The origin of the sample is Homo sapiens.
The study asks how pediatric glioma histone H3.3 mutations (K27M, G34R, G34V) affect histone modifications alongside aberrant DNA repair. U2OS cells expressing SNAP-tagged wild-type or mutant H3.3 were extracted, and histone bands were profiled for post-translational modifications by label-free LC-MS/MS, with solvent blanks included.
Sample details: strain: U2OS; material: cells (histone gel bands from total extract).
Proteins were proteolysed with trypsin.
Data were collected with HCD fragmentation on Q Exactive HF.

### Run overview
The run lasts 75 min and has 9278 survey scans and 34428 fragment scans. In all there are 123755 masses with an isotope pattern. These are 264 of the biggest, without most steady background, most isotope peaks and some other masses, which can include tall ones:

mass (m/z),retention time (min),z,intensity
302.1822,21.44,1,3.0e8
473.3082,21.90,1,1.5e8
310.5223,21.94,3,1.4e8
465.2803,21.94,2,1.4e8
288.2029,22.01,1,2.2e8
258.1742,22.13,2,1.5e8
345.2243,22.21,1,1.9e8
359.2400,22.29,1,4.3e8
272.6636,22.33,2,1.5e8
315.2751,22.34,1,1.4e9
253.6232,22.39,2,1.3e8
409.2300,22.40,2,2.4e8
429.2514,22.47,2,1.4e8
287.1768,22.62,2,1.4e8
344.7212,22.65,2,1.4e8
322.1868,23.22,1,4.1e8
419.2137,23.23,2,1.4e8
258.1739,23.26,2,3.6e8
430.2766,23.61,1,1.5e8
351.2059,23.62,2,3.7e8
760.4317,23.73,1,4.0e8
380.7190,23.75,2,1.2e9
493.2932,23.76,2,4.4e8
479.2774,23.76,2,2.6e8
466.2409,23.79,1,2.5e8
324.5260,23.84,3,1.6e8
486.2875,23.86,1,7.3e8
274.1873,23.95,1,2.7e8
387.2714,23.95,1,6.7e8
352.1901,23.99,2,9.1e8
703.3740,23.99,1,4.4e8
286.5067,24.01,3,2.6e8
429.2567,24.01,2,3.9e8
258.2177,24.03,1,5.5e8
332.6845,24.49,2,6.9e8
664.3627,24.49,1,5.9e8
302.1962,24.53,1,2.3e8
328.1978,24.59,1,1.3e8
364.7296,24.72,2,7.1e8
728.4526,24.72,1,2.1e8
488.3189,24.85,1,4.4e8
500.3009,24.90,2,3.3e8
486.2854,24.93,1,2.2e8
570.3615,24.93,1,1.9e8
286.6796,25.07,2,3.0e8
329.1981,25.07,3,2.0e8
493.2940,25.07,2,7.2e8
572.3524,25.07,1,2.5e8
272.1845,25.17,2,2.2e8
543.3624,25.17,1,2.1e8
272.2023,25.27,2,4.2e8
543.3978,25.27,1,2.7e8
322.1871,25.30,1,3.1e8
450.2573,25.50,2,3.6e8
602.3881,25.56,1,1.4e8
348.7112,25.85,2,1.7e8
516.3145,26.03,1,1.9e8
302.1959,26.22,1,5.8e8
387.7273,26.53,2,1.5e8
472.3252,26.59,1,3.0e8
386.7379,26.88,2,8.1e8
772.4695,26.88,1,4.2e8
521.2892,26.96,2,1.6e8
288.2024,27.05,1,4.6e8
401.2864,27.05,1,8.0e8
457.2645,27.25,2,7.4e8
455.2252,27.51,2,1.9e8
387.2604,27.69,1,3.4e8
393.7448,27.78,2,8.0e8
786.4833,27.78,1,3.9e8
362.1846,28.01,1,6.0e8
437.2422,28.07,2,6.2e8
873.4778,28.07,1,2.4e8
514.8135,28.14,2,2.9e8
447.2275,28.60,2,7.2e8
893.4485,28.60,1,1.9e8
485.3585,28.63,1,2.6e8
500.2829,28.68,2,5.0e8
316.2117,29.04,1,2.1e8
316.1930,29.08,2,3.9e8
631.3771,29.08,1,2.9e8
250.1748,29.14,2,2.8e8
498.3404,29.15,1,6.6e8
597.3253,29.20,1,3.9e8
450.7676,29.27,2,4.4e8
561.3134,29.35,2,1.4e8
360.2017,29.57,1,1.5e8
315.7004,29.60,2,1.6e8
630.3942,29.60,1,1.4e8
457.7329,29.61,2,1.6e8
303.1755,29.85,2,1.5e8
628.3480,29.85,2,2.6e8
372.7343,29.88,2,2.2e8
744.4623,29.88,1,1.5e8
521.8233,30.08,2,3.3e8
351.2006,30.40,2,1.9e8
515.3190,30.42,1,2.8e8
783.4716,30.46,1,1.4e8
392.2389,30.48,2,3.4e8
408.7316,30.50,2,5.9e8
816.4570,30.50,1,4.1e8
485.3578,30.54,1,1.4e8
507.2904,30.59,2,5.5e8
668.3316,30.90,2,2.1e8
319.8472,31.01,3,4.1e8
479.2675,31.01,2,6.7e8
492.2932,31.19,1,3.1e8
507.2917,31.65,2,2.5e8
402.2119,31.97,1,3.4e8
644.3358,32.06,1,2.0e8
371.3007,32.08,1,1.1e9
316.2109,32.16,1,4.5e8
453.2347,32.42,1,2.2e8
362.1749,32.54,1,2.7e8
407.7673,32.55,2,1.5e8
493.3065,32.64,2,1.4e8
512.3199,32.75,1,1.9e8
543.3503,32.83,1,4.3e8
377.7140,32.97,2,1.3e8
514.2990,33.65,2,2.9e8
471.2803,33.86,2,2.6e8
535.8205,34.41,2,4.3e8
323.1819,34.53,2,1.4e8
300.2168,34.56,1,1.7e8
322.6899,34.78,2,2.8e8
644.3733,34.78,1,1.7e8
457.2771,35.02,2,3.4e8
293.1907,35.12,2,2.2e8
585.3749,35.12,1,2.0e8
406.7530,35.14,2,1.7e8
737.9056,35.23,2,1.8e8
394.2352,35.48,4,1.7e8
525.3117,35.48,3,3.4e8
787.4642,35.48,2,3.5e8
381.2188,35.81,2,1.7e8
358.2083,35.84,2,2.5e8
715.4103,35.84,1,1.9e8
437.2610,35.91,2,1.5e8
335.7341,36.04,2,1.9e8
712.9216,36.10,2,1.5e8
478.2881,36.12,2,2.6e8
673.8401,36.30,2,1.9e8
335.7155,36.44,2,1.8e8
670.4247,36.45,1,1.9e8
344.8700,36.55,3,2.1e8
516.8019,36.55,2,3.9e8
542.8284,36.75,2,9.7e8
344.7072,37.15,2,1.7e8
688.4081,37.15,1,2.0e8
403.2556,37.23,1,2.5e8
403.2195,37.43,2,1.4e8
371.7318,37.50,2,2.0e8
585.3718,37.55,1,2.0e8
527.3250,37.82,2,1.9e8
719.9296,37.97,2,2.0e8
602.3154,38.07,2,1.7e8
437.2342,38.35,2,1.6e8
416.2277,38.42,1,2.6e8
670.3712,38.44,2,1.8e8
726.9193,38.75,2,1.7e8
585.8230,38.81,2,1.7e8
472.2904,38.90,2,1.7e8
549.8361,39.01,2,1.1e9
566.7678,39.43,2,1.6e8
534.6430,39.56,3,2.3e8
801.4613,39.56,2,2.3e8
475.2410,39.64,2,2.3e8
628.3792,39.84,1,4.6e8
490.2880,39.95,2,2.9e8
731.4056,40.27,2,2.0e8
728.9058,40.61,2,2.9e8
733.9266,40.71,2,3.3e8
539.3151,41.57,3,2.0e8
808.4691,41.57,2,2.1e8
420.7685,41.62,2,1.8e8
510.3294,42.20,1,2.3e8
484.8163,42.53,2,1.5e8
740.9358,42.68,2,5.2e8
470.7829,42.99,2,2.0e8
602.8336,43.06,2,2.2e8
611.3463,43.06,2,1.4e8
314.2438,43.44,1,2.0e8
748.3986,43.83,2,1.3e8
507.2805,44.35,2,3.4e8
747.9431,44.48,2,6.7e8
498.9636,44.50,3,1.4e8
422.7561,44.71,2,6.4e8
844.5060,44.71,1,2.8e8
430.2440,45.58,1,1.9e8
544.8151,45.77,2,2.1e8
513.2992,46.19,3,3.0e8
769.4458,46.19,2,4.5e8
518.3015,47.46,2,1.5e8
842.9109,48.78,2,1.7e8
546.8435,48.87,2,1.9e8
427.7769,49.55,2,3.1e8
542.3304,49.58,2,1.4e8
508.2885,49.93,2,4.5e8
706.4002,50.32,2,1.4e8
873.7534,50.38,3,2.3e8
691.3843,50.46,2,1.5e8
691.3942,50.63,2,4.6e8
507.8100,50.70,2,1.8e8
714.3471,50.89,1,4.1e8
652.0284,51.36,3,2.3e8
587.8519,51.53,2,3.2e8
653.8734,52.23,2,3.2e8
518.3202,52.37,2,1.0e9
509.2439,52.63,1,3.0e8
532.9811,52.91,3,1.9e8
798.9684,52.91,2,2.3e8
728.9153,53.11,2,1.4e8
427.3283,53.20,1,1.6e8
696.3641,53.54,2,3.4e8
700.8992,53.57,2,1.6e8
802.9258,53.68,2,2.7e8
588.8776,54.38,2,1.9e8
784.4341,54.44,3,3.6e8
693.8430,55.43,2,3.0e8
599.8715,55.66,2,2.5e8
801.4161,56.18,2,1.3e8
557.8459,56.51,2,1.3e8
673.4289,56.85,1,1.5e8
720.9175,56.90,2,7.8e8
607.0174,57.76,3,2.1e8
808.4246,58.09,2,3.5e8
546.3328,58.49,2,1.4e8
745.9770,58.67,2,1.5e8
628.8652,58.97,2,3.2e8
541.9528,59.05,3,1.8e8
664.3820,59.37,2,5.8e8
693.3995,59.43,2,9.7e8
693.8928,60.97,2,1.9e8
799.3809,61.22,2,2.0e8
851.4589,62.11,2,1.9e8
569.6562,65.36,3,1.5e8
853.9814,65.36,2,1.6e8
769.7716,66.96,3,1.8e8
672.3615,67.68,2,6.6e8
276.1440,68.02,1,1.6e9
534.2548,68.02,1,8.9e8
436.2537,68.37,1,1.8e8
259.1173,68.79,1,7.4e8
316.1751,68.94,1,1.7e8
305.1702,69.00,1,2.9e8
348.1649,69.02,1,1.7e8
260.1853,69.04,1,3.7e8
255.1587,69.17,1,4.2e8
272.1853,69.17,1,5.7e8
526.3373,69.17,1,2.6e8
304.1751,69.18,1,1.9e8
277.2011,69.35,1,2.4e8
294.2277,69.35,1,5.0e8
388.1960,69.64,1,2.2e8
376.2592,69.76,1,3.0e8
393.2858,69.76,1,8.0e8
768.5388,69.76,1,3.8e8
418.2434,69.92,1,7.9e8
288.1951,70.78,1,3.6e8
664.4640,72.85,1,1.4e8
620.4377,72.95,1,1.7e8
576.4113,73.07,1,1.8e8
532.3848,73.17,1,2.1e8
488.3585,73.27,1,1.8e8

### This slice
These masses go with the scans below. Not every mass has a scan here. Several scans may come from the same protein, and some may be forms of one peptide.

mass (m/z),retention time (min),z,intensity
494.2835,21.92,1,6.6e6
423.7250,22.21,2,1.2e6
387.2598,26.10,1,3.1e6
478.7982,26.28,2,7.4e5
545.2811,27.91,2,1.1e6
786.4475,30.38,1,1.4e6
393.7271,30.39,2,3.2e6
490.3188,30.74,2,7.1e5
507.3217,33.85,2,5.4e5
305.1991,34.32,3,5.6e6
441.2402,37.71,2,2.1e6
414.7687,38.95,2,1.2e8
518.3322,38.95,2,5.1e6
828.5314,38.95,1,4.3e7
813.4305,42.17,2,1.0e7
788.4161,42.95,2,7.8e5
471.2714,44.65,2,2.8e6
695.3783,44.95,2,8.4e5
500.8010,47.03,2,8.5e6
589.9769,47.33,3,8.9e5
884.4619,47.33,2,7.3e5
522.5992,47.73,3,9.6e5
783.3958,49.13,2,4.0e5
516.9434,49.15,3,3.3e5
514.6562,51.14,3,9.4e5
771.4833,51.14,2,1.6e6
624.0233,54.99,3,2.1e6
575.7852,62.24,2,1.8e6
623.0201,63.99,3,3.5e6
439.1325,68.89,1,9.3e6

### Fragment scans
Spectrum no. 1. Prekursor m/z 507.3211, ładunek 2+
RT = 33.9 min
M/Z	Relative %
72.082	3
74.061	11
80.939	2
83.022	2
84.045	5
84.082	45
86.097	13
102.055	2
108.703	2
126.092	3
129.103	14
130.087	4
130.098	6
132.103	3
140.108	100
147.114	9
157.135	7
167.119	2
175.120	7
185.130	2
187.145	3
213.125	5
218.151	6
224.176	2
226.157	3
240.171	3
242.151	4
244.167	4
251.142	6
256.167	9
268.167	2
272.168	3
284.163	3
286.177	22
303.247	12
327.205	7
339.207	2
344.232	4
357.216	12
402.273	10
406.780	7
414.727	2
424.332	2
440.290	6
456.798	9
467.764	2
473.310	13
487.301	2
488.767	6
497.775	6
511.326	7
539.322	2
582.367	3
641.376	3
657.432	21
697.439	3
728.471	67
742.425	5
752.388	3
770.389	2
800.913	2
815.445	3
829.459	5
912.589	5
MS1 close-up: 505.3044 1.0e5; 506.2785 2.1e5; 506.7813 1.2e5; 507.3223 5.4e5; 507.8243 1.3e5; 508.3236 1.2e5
What it could be:
1. TK(prop)AK(prop)QVVK, 90%
Protein: Formin-2 (FMN2, Q9NZ56)
Ions assigned:
728.471  y6
84.082  K-17 immonium
286.177  b2
657.432  y5
129.103  y1-18
473.310  y4
357.216  b3
74.061  a1
456.798  y7^2+
147.114  y1
327.205  internal QVV
511.326  internal K(prop)QVV
440.290  internal K(prop)AK(prop)
912.589  y7
84.045  Q-17 immonium
130.087  y1-17
72.082  V immonium
268.167  b2-18
339.207  b3-18

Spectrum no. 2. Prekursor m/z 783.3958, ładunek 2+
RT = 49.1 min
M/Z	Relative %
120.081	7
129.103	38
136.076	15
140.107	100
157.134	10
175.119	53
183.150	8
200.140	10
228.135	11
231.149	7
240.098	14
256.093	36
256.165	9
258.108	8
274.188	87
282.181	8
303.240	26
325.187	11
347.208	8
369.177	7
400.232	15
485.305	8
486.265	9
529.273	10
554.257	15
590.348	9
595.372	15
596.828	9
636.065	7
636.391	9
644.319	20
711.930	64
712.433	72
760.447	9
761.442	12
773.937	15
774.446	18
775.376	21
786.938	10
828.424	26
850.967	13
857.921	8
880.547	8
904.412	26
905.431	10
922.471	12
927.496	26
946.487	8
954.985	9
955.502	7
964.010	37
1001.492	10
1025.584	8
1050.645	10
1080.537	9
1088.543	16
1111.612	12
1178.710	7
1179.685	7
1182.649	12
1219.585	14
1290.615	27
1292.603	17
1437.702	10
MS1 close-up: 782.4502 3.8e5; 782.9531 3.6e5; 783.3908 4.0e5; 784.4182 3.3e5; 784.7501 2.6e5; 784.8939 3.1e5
What it could be:
1. KFAMK(prop)EMGTPDVR, 90%
Protein: Large ribosomal subunit protein eL31 (RPL31, P62899)
Ions assigned:
274.188  y2
175.119  y1
1290.615  y11
904.412  y8
775.376  y7
1292.603  b11
1088.543  y9
1219.585  y10
1437.702  y12
905.431  b7-17
486.265  y4
347.208  b3
120.081  F immonium

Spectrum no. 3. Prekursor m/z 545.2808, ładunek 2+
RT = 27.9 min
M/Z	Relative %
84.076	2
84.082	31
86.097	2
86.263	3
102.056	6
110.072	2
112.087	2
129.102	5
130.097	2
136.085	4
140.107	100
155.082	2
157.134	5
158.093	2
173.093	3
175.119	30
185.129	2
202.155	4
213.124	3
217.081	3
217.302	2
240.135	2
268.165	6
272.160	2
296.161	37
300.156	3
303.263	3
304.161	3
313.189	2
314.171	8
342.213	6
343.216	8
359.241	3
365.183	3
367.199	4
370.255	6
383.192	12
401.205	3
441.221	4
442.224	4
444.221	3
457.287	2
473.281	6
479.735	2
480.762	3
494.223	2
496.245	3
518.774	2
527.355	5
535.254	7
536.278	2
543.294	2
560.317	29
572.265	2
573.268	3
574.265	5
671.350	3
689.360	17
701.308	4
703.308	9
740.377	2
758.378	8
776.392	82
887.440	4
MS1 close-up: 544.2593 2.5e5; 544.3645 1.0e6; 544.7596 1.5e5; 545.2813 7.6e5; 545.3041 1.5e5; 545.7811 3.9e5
What it could be:
1. EK(prop)SESNK(prop)R, 90%
Protein: Chromobox protein homolog 5 (CBX5, P45973)
Ions assigned:
776.392  y6
296.161  b2-18
175.119  y1
560.317  y4
689.360  y5
383.192  b3-18
314.171  b2
758.378  y6-18
342.213  y2-17
102.056  a1
473.281  y3
671.350  y5-18
480.762  y7^2+
359.241  y2
217.081  internal SE
401.205  b3
536.278  parent-18^2+
543.294  y4-17
272.160  internal K(prop)S
112.087  R-17 immonium
158.093  y1-17

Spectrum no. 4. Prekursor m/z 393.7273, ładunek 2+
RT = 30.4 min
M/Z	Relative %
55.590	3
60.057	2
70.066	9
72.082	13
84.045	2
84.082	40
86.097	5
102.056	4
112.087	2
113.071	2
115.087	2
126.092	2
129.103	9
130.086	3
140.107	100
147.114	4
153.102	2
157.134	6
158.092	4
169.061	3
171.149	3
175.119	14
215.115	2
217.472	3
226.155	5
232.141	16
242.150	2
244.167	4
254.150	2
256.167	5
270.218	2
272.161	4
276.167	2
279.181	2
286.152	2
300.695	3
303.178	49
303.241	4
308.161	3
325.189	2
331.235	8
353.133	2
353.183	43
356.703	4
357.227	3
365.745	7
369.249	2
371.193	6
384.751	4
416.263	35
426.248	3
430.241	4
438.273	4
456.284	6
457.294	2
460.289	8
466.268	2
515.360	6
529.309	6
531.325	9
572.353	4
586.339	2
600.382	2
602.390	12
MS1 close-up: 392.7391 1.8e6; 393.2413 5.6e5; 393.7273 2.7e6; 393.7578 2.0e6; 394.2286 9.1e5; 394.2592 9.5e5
What it could be:
1. EGK(prop)IAGR, 90%
Protein: RuvB-like 2 (RUVBL2, Q9Y230)
Ions assigned:
303.178  y3
353.183  b3-18
416.263  y4
232.141  y2
175.119  y1
371.193  b3
86.097  L/I immonium
102.056  a1
158.092  y1-17
300.695  y5^2+
169.061  b2-18
112.087  R-17 immonium
242.150  internal IAG
600.382  y5
369.249  internal K(prop)IA
286.152  y3-17
84.045  E-18 immonium
466.268  b4-18
215.115  y2-17

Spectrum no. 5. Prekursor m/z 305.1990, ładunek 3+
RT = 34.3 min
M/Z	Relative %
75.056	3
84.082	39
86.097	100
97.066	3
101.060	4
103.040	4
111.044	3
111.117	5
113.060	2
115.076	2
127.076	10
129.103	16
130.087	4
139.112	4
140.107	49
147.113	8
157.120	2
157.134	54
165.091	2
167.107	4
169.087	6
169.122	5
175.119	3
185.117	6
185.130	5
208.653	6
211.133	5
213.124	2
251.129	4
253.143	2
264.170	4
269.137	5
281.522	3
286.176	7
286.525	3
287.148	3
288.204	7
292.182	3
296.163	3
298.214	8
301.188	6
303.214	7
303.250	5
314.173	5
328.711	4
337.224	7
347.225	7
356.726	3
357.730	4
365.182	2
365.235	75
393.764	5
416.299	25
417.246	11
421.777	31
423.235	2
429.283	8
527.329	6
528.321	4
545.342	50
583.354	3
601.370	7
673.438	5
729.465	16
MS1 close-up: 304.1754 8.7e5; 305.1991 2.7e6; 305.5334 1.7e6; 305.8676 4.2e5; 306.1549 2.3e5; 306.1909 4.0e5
What it could be:
1. ALK(prop)EIRK, 90%
Protein: Large ribosomal subunit protein eL31 (RPL31, P62899)
Ions assigned:
86.097  L/I immonium
365.235  y5^2+
157.134  a2
545.342  y4
84.082  K-17 immonium
421.777  y6^2+
416.299  y3
129.103  y1-18
729.465  y5
298.214  internal LK(prop)
147.113  y1
286.176  internal K(prop)E-28
303.214  y2
208.653  y3^2+
527.329  y4-18
185.130  b2
314.173  internal K(prop)E
130.087  y1-17
528.321  y4-17
264.170  y4-18^2+
356.726  y5-17^2+
296.163  internal K(prop)E-18
583.354  internal K(prop)EIR
281.522  y6^3+

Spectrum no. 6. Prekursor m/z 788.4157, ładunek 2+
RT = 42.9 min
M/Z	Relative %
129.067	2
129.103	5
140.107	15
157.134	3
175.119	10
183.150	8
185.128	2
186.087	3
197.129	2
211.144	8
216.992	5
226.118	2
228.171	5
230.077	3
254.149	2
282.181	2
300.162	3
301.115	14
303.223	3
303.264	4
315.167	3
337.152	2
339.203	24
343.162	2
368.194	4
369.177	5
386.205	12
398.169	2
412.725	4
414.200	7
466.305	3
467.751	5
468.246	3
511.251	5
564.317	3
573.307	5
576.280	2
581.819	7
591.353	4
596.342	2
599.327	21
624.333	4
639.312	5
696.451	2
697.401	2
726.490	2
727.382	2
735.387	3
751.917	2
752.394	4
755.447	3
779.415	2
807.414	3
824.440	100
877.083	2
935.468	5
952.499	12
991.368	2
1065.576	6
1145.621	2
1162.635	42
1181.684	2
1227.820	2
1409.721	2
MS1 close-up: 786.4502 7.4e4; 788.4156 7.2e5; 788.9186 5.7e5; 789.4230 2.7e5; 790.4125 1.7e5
What it could be:
1. AGGDLPLQPQPGGAAAR, 99%
Protein: SCRIB overlapping open reading frame protein (SCRIB, C0HLS1)
Ions assigned:
824.440  y9
1162.635  y12
339.203  internal PLQ
599.327  y7
301.115  b4
386.205  a5
952.499  y10
175.119  y1
183.150  internal LP-28
211.144  internal LP
414.200  b5
581.819  y12^2+
1065.576  y11
511.251  b6
935.468  y10-17
573.307  y12-17^2+
752.394  b8
624.333  b7
412.725  y9^2+
807.414  y9-17
468.246  y10-17^2+
186.087  b3
300.162  y3-17
564.317  internal PLQPQ
230.077  internal GGD
343.162  internal GGDL
779.415  parent-18^2+
727.382  y8
1145.621  y12-17
226.118  internal QP
596.342  a7
129.067  b2

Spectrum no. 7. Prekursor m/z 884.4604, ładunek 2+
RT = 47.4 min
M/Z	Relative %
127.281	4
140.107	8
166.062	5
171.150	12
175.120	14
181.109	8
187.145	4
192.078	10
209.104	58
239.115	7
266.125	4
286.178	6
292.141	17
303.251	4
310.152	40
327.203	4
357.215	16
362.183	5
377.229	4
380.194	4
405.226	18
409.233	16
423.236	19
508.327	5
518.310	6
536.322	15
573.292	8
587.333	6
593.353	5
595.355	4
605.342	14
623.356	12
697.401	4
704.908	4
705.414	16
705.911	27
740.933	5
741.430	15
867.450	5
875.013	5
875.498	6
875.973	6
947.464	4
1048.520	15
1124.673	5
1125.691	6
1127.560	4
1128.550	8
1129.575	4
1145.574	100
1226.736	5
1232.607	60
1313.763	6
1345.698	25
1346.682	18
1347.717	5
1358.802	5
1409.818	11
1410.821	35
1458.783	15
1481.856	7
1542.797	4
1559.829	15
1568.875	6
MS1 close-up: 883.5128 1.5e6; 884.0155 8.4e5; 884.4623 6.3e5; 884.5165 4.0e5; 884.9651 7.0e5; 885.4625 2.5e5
What it could be:
1. AHTLLSPPSANNATFAR, 99%
Protein: DNA polymerase delta subunit 2 (POLD2, P49005)
Ions assigned:
1145.574  y11
1232.607  y12
209.104  b2
310.152  b3
1345.698  y13
423.236  b4
405.226  b4-18
292.141  b3-18
409.233  b8^2+
1048.520  y10
1559.829  y15
536.322  b5
1458.783  y14
605.342  b6-18
175.120  y1
623.356  b6
1128.550  y11-17
181.109  a2
573.292  y11^2+
239.115  internal HT
518.310  b5-18
508.327  a5
1127.560  y11-18
1542.797  y15-17
595.355  a6

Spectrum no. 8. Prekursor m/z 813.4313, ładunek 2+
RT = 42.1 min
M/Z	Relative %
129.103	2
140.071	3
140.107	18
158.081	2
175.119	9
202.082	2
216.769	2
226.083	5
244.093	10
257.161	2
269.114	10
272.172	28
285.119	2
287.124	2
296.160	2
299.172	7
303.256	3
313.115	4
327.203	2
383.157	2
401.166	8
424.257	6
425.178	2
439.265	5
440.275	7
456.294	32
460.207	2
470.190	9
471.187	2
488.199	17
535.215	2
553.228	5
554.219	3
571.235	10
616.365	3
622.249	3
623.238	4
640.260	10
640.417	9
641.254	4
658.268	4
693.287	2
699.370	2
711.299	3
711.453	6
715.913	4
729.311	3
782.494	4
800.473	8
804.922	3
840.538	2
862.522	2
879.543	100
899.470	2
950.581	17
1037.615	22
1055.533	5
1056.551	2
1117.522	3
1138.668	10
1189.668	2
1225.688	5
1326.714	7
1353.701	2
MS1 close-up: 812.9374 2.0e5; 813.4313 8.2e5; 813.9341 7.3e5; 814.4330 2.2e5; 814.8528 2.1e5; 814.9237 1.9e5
What it could be: unidentified

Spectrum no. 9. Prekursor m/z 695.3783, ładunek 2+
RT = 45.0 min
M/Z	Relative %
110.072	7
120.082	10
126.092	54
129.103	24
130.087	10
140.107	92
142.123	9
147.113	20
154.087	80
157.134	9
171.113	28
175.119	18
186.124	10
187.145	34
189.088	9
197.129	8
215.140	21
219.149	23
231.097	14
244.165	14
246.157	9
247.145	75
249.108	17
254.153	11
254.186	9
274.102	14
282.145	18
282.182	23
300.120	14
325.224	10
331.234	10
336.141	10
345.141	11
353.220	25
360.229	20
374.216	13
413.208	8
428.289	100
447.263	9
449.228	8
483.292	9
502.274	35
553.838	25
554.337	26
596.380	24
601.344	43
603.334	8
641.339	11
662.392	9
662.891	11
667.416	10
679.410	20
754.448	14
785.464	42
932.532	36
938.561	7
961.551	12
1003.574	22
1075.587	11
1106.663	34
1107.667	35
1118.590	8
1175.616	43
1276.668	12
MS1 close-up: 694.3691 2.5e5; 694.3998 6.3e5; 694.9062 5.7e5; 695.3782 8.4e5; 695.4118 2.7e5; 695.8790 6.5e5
What it could be:
1. ITGDAFK(prop)VQQAR, 90%
Protein: Far upstream element-binding protein 3 (FUBP3, Q96I24)
Ions assigned:
1175.616  y10
601.344  y5
785.464  y6
932.532  y7
502.274  y4
187.145  a2
1003.574  y8
215.140  b2
175.119  y1
244.165  a3
274.102  internal TGD
374.216  y3
1276.668  y11
254.153  b3-18
345.141  internal TGDA
120.082  F immonium
246.157  y2
197.129  b2-18
1118.590  y9

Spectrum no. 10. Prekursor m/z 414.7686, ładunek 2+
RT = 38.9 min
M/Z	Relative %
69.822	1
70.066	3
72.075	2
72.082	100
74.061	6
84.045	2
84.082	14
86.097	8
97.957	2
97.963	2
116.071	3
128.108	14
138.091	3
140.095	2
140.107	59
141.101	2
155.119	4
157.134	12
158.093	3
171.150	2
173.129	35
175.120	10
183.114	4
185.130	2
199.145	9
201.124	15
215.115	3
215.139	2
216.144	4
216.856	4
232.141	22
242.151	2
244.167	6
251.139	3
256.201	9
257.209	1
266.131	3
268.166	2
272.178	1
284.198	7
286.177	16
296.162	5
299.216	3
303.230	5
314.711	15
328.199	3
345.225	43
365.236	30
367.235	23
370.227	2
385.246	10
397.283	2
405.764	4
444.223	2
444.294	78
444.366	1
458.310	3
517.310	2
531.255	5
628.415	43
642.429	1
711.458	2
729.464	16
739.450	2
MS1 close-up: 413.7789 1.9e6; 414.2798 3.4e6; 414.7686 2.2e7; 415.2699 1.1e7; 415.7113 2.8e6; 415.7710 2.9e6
What it could be:
1. VTK(prop)VLGR, 90%
Protein: Small ribosomal subunit protein eS28 (RPS28, P62857)
Ions assigned:
72.082  V immonium
444.294  y4
628.415  y5
345.225  y3
173.129  a2
365.236  y6^2+
367.235  b3-18
232.141  y2
729.464  y6
286.177  internal TK(prop)
201.124  b2
314.711  y5^2+
385.246  b3
175.120  y1
256.201  internal K(prop)V-28
86.097  L/I immonium
284.198  internal K(prop)V
74.061  T immonium
405.764  parent-18^2+
183.114  b2-18
328.199  y3-17
215.115  y2-17
158.093  y1-17
268.166  internal TK(prop)-18
711.458  y6-18
397.283  internal K(prop)VL

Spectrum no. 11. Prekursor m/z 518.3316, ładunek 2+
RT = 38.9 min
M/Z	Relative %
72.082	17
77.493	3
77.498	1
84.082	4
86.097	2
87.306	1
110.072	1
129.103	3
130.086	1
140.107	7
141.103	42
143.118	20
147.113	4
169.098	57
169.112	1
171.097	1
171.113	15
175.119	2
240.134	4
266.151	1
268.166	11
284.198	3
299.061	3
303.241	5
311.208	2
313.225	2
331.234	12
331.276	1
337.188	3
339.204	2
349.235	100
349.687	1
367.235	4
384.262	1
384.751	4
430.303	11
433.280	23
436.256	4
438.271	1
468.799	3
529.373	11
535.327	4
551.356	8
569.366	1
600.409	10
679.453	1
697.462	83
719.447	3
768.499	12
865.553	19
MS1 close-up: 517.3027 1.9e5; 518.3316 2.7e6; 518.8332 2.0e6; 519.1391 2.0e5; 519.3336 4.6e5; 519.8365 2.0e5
What it could be:
1. VAPAPAVVK(prop)K, 90%
Protein: Large ribosomal subunit protein eL8 (RPL7A, P62424)
Ions assigned:
349.235  y6^2+
697.462  y6
169.098  internal AP
141.103  internal AP-28
433.280  y8^2+
143.118  a2
865.553  y8
72.082  V immonium
171.113  b2
331.234  y2
768.499  y7
430.303  y3
529.373  y4
268.166  b3
600.409  y5
551.356  internal PAVVK(prop)
367.235  internal PAVV
147.113  y1
240.134  internal APA
535.327  internal PAPAVV
384.751  y7^2+
84.082  K-17 immonium
436.256  b5
284.198  internal VK(prop)
337.188  internal APAP
129.103  y1-18
468.799  y9^2+
311.208  a4
339.204  b4
313.225  y2-18
130.086  y1-17
266.151  internal PAP

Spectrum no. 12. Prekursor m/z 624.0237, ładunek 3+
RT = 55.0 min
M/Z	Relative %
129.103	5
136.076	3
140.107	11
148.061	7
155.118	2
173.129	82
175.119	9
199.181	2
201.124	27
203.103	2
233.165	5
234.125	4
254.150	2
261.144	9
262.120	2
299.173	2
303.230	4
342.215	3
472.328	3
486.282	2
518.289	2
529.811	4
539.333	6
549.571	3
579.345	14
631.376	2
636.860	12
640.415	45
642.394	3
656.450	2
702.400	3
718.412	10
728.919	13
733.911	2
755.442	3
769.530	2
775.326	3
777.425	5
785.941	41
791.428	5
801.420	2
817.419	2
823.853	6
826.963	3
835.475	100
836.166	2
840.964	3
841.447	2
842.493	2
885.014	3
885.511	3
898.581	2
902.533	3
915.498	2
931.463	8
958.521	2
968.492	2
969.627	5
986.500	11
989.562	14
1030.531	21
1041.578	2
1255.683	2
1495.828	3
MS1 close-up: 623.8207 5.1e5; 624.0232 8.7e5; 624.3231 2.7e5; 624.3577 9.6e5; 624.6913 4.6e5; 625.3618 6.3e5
What it could be: not identified

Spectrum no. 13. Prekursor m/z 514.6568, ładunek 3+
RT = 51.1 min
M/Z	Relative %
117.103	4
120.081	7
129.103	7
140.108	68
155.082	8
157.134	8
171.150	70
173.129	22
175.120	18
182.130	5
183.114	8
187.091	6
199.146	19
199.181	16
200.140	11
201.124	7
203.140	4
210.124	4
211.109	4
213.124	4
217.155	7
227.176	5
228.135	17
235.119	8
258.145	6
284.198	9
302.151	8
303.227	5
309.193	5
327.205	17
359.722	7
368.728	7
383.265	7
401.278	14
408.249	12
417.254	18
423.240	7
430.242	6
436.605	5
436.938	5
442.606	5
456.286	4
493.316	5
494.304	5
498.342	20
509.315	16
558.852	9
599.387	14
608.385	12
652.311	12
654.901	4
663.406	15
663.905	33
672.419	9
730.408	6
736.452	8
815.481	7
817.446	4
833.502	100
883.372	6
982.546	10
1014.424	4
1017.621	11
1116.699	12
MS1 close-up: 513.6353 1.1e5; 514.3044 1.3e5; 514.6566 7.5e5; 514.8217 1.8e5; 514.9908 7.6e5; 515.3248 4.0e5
What it could be:
1. VVQVVK(prop)PHTPLIR, 90%
Protein: Alpha-ketoglutarate dehydrogenase component 4 (KGD4, P82909)
Ions assigned:
833.502  y7
171.150  a2
663.905  y11-17^2+
498.342  y4
199.146  b2
417.254  y7^2+
175.120  y1
228.135  internal VQ
327.205  b3
199.181  internal LI-28
509.315  y8^2+
663.406  y11-18^2+
599.387  y5
408.249  y7-18^2+
608.385  y10^2+
1116.699  y9
200.140  internal VQ-28
1017.621  y8
558.852  y9^2+
672.419  y11^2+
284.198  internal VK(prop)
736.452  y6
235.119  internal PH
815.481  y7-18
383.265  internal VVK(prop)
368.728  y6^2+
359.722  y6-18^2+
309.193  b3-18
227.176  internal LI

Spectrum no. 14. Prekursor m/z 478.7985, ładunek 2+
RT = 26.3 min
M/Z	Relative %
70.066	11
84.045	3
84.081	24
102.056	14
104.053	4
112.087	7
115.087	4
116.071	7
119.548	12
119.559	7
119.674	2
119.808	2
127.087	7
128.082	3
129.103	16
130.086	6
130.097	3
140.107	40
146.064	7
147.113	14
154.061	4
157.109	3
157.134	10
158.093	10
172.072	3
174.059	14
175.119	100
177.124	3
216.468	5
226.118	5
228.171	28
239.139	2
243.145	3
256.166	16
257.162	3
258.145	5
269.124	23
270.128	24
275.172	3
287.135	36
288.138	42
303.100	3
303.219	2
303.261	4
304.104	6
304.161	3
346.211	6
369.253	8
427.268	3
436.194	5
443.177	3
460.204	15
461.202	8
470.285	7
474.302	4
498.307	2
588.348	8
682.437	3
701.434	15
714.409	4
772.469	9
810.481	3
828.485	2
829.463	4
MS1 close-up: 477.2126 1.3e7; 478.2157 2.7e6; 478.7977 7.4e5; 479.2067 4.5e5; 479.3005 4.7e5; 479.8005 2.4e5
What it could be:
1. K(prop)AINKAQK, 90%
Protein: Histone H2B type 1-M (H2BC14, Q99879)
Ions assigned:
228.171  a2
84.081  K-17 immonium
256.166  b2
129.103  y1-18
701.434  y6
147.113  y1
157.134  a1
772.469  y7
588.348  y5
369.253  b3
470.285  parent-17^2+
346.211  y3
130.086  y1-17
258.145  y2-17
474.302  y4
810.481  b7
257.162  y2-18
427.268  internal AINK
275.172  y2
84.045  Q-17 immonium
682.437  b6
239.139  b2-17

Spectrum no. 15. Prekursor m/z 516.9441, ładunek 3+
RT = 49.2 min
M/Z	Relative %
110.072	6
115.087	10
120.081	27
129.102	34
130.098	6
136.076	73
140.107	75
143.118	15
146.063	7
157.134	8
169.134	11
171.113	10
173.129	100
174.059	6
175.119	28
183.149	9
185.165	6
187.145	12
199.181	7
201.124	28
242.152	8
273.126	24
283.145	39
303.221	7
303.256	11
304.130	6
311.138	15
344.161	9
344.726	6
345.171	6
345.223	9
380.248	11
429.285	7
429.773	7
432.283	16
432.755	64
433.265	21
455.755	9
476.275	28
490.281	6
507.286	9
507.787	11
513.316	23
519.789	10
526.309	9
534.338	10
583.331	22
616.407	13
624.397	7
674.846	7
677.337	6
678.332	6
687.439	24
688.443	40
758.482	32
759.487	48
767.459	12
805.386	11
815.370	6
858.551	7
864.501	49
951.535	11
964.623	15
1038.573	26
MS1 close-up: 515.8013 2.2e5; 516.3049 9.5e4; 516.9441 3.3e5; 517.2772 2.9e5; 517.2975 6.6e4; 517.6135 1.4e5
What it could be:
1. SIYFSSPK(prop)GHLTR, 90%
Protein: DNA-3-methyladenine glycosylase (MPG, P29372)
Ions assigned:
173.129  a2
136.076  Y immonium
432.755  y7^2+
864.501  y7
283.145  internal YF-28
201.124  b2
175.119  y1
476.275  y8^2+
120.081  F immonium
1038.573  y9
583.331  y5
311.138  internal YF
767.459  y6
951.535  y8
519.789  y9^2+
526.309  y4
242.152  internal K(prop)G
674.846  y11^2+
110.072  H immonium

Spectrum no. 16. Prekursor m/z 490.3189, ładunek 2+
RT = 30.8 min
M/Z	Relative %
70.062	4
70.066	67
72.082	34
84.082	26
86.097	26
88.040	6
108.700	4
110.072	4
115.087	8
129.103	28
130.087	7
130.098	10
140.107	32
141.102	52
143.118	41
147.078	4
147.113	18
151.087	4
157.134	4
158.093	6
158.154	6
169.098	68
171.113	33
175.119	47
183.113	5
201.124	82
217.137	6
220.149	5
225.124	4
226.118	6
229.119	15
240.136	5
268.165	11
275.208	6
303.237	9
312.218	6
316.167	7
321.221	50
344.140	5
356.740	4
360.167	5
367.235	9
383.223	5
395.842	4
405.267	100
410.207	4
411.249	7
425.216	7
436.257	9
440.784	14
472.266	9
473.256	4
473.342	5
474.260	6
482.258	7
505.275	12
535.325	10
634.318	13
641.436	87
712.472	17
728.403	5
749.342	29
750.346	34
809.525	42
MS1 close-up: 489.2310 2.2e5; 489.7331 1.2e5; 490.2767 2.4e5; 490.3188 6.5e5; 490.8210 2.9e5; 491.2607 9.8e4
Against scan 11, the neutral mass is about 56.03 Da lighter. Recurring here: that scan's b2, b3, b5 and y1. Moved by the same mass, divided by the ion's charge: that scan's y2 to 275.208, y4 to 473.342, y6 to 641.436, y6^2+ to 321.221, y7 to 712.472.
What it could be:
1. VAPAPAVVKK, 99%
Protein: Large ribosomal subunit protein eL8 (RPL7A, P62424)
Ions assigned:
405.267  y8^2+
641.436  y6
169.098  internal AP
70.066  P immonium
141.102  internal AP-28
321.221  y6^2+
809.525  y8
143.118  a2
72.082  V immonium
171.113  b2
129.103  y1-18
84.082  K-17 immonium
147.113  y1
712.472  y7
440.784  y9^2+
268.165  b3
535.325  internal PAPAVV
436.257  b5
367.235  internal PAVV
130.087  y1-17
275.208  y2
473.342  y4
240.136  internal APA
356.740  y7^2+

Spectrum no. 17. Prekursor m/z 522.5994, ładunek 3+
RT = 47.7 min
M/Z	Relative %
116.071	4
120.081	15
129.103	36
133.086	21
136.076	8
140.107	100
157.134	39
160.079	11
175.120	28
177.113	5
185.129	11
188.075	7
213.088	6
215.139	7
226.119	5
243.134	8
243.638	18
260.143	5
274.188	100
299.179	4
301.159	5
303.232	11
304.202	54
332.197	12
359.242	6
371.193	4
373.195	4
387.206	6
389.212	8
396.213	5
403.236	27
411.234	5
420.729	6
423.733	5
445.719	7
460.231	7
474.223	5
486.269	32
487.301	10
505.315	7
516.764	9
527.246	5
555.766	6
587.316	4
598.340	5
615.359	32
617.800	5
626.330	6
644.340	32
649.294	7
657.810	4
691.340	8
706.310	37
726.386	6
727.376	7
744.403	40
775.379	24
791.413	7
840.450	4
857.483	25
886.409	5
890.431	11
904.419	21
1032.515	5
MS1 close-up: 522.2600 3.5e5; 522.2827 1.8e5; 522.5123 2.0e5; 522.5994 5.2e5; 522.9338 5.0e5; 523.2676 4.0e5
The same neutral mass as scan 2, in a different charge state. A modification may sit on another residue here, which would move the fragments between the two sites. The peaks in common include scan 2's y1, y2, y4, y7 and y8.
What it could be:
1. K(prop)FAMKEMGTPDVR, 80%
2. (prop)-KFAMKEMGTPDVR, 5%
Protein: Large ribosomal subunit protein eL31 (RPL31, P62899)
Ions assigned for the first candidate:
274.188  y2
304.202  a2
157.134  a1
644.340  y6
486.269  y4
175.120  y1
403.236  b3
775.379  y7
904.419  y8
243.638  y4^2+
120.081  F immonium
332.197  b2
516.764  y9^2+
389.212  y3
691.340  y12^2+
791.413  b6
213.088  internal PD
387.206  b6-18^2+
626.330  y6-18
1032.515  y9
886.409  y8-18
617.800  y11^2+
260.143  internal MK
396.213  b6^2+
587.316  y5

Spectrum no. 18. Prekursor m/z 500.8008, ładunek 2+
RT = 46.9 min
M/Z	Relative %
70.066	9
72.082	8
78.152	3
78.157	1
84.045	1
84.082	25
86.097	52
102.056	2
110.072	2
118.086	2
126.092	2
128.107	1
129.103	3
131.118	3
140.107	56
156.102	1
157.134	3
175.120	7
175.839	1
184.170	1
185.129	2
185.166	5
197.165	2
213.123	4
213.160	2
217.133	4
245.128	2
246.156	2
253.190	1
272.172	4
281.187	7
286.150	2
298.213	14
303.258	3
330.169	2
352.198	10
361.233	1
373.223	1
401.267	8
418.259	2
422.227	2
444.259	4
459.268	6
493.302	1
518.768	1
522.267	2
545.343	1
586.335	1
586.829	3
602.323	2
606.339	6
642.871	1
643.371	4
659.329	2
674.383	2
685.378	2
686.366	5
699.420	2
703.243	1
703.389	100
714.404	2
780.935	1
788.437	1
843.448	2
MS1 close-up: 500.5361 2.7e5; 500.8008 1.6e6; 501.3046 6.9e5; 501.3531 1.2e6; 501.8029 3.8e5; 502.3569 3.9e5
What it could be:
1. LK(prop)PFGVQR, 90%
Protein: Glyoxylate reductase/hydroxypyruvate reductase (GRHPR, Q9UBQ7)
Ions assigned:
703.389  y6
86.097  L/I immonium
298.213  b2
352.198  y6^2+
70.066  P immonium
72.082  V immonium
175.120  y1
281.187  b2-17
459.268  y4
606.339  y5
686.366  y6-17
217.133  internal PF-28
444.259  y7^2+
286.150  y2-17
245.128  internal PF
84.045  Q-17 immonium

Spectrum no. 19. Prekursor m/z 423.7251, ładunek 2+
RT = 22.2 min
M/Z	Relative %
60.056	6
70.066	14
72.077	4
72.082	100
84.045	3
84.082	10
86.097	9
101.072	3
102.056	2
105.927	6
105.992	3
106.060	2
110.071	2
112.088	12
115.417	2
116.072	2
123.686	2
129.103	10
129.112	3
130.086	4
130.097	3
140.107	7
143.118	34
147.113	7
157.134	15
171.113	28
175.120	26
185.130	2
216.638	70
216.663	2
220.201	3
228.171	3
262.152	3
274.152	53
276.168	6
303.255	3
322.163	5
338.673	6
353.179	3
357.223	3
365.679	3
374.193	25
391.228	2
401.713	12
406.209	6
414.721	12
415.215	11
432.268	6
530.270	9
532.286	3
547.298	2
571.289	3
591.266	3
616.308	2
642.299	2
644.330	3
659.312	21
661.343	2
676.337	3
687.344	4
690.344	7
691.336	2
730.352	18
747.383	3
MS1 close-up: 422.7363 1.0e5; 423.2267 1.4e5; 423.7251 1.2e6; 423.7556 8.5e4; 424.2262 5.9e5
What it could be:
1. VAEDRTR, 99%
Protein: Polypeptide N-acetylgalactosaminyltransferase 2 (GALNT2, Q10471)
Ions assigned:
72.082  V immonium
274.152  y4^2+
143.118  a2
171.113  b2
175.120  y1
374.193  y6^2+
659.312  y5-17
730.352  y6-17
112.088  R-17 immonium
414.721  parent-18^2+
415.215  parent-17^2+
530.270  y4-17
276.168  y2
432.268  y3
338.673  y5^2+
365.679  y6-17^2+
747.383  y6
84.045  E-18 immonium
676.337  y5
571.289  b5
102.056  E immonium
547.298  y4

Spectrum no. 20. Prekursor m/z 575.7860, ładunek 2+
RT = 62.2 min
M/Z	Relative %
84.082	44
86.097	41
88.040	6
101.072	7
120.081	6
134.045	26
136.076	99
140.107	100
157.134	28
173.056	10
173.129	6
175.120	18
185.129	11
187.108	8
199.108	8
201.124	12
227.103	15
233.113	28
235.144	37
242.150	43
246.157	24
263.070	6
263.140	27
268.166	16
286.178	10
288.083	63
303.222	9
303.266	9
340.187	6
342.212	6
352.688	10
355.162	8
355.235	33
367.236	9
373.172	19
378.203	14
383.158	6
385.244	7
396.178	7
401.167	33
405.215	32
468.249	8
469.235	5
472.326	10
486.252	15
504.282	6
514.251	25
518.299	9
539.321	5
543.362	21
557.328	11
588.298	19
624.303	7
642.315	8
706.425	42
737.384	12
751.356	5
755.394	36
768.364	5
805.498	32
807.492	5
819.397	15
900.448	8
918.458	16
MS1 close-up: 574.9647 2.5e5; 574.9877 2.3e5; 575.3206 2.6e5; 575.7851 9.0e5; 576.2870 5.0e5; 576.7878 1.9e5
What it could be:
1. DGDILGK(prop)YVD, 90%
Protein: 10 kDa heat shock protein, mitochondrial (HSPE1, P61604)
Ions assigned:
136.076  Y immonium
288.083  b3
86.097  L/I immonium
755.394  b7
401.167  b4
355.235  internal LGK(prop)
405.215  internal GK(prop)Y
233.113  y2
134.045  y1
514.251  b5
373.172  a4
918.458  b8
378.203  b7^2+
737.384  b7-18
173.056  b2
518.299  internal LGK(prop)Y
900.448  b8-18
396.178  y3
88.040  a1
383.158  b4-18
504.282  internal GK(prop)YV

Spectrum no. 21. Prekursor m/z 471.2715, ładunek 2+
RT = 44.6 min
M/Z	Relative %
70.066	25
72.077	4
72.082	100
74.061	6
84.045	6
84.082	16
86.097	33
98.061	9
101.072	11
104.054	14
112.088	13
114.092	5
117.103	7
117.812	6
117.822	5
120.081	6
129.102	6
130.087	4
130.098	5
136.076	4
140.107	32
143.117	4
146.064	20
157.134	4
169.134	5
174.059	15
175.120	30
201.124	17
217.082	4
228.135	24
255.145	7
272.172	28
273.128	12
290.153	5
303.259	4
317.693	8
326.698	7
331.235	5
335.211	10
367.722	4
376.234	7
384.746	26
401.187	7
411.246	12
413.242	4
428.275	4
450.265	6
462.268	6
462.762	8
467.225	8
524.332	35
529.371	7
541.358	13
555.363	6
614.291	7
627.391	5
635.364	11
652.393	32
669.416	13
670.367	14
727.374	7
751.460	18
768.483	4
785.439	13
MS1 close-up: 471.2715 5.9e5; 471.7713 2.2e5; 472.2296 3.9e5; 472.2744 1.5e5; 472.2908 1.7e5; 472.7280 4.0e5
What it could be:
1. (ac)-MVQLRPR, 99%
Protein: U3 small nucleolar RNA-associated protein NOL7 (NOL7, Q9UMY1)
Ions assigned:
72.082  V immonium
524.332  y4-17
86.097  L/I immonium
652.393  y5-17
175.120  y1
272.172  y2
384.746  y6^2+
70.066  P immonium
228.135  internal VQ
146.064  a1
751.460  y6-17
174.059  b1
104.054  M immonium
670.367  b5
112.088  R-17 immonium
541.358  y4
669.416  y5
273.128  b2
411.246  y3-17
101.072  Q immonium
335.211  y5^2+
462.762  parent-17^2+
255.145  y2-17
376.234  y6-17^2+
326.698  y5-17^2+
401.187  b3
84.045  Q-17 immonium
462.268  parent-18^2+
428.275  y3
768.483  y6

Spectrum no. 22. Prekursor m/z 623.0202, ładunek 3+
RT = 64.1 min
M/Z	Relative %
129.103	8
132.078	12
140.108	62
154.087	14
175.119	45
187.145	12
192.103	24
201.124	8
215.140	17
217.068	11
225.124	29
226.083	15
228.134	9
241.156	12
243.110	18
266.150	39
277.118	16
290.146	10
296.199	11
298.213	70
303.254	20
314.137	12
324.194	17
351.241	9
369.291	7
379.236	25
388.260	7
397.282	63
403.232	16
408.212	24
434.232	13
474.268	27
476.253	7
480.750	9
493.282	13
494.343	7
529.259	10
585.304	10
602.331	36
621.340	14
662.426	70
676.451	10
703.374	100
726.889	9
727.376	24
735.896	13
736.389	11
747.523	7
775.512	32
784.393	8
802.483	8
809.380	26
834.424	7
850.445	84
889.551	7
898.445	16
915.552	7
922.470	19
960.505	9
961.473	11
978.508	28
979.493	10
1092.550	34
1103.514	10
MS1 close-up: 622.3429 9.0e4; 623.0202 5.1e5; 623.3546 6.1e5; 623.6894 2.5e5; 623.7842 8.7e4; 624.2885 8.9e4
What it could be:
1. LK(prop)VPPAINQFTQALDR, 85%
Protein: Large ribosomal subunit protein eL8 (RPL7A, P62424)
Ions assigned:
703.374  y6
850.445  y7
662.426  b6
298.213  b2
397.282  b3
175.119  y1
266.150  internal PPA
602.331  y5
1092.550  y9
775.512  b7
978.508  y8
474.268  y4
379.236  internal PPAI
727.376  y13-17^2+
243.110  internal NQ
403.232  y3
621.340  internal PPAINQ
735.896  y13^2+
493.282  internal PPAIN
961.473  y8-17
296.199  b5^2+
585.304  y5-17
290.146  y2
960.505  y8-18
726.889  y13-18^2+
228.134  internal IN
480.750  y8-18^2+
369.291  a3
494.343  b4
889.551  b8
388.260  b7^2+

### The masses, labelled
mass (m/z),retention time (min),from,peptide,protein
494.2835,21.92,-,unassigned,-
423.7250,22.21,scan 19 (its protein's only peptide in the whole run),VAEDRTR,GALNT2 (rests on one peptide)
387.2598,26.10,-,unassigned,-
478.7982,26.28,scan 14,K(prop)AINKAQK,H2BC14
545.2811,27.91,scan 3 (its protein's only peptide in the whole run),EK(prop)SESNK(prop)R,CBX5 (rests on one peptide)
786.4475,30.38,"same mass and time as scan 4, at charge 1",EGK(prop)IAGR,RUVBL2
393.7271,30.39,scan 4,EGK(prop)IAGR,RUVBL2
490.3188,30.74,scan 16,VAPAPAVVKK,RPL7A
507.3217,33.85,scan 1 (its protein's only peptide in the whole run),TK(prop)AK(prop)QVVK,FMN2 (rests on one peptide)
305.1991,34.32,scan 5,ALK(prop)EIRK,RPL31
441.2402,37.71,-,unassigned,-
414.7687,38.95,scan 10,VTK(prop)VLGR,RPS28
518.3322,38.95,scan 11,VAPAPAVVK(prop)K,RPL7A
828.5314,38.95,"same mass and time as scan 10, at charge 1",VTK(prop)VLGR,RPS28
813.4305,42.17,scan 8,unassigned,-
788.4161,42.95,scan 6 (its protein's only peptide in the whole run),AGGDLPLQPQPGGAAAR,SCRIB (rests on one peptide)
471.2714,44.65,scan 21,(ac)-MVQLRPR,NOL7
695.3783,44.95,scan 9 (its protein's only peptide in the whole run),ITGDAFK(prop)VQQAR,FUBP3 (rests on one peptide)
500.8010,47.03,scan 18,LK(prop)PFGVQR,GRHPR
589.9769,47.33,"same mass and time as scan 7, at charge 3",AHTLLSPPSANNATFAR,POLD2
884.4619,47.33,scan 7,AHTLLSPPSANNATFAR,POLD2
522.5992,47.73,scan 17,K(prop)FAMKEMGTPDVR (site uncertain),RPL31
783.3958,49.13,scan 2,KFAMK(prop)EMGTPDVR,RPL31
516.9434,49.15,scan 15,SIYFSSPK(prop)GHLTR,MPG
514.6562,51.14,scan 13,VVQVVK(prop)PHTPLIR,KGD4
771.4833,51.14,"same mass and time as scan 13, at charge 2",VVQVVK(prop)PHTPLIR,KGD4
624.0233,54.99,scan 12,unassigned,-
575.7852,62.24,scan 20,DGDILGK(prop)YVD,HSPE1
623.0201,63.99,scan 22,LK(prop)VPPAINQFTQALDR,RPL7A
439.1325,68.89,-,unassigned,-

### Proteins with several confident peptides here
- Scans 2, 5 and 17: 2 peptides of Large ribosomal subunit protein eL31 (RPL31, P62899). These scans cover residues 45-63 of its 125 residues.
- Scans 11, 16 and 22: 2 peptides of Large ribosomal subunit protein eL8 (RPL7A, P62424). These scans cover residues 12-21 and 74-89 of its 266 residues.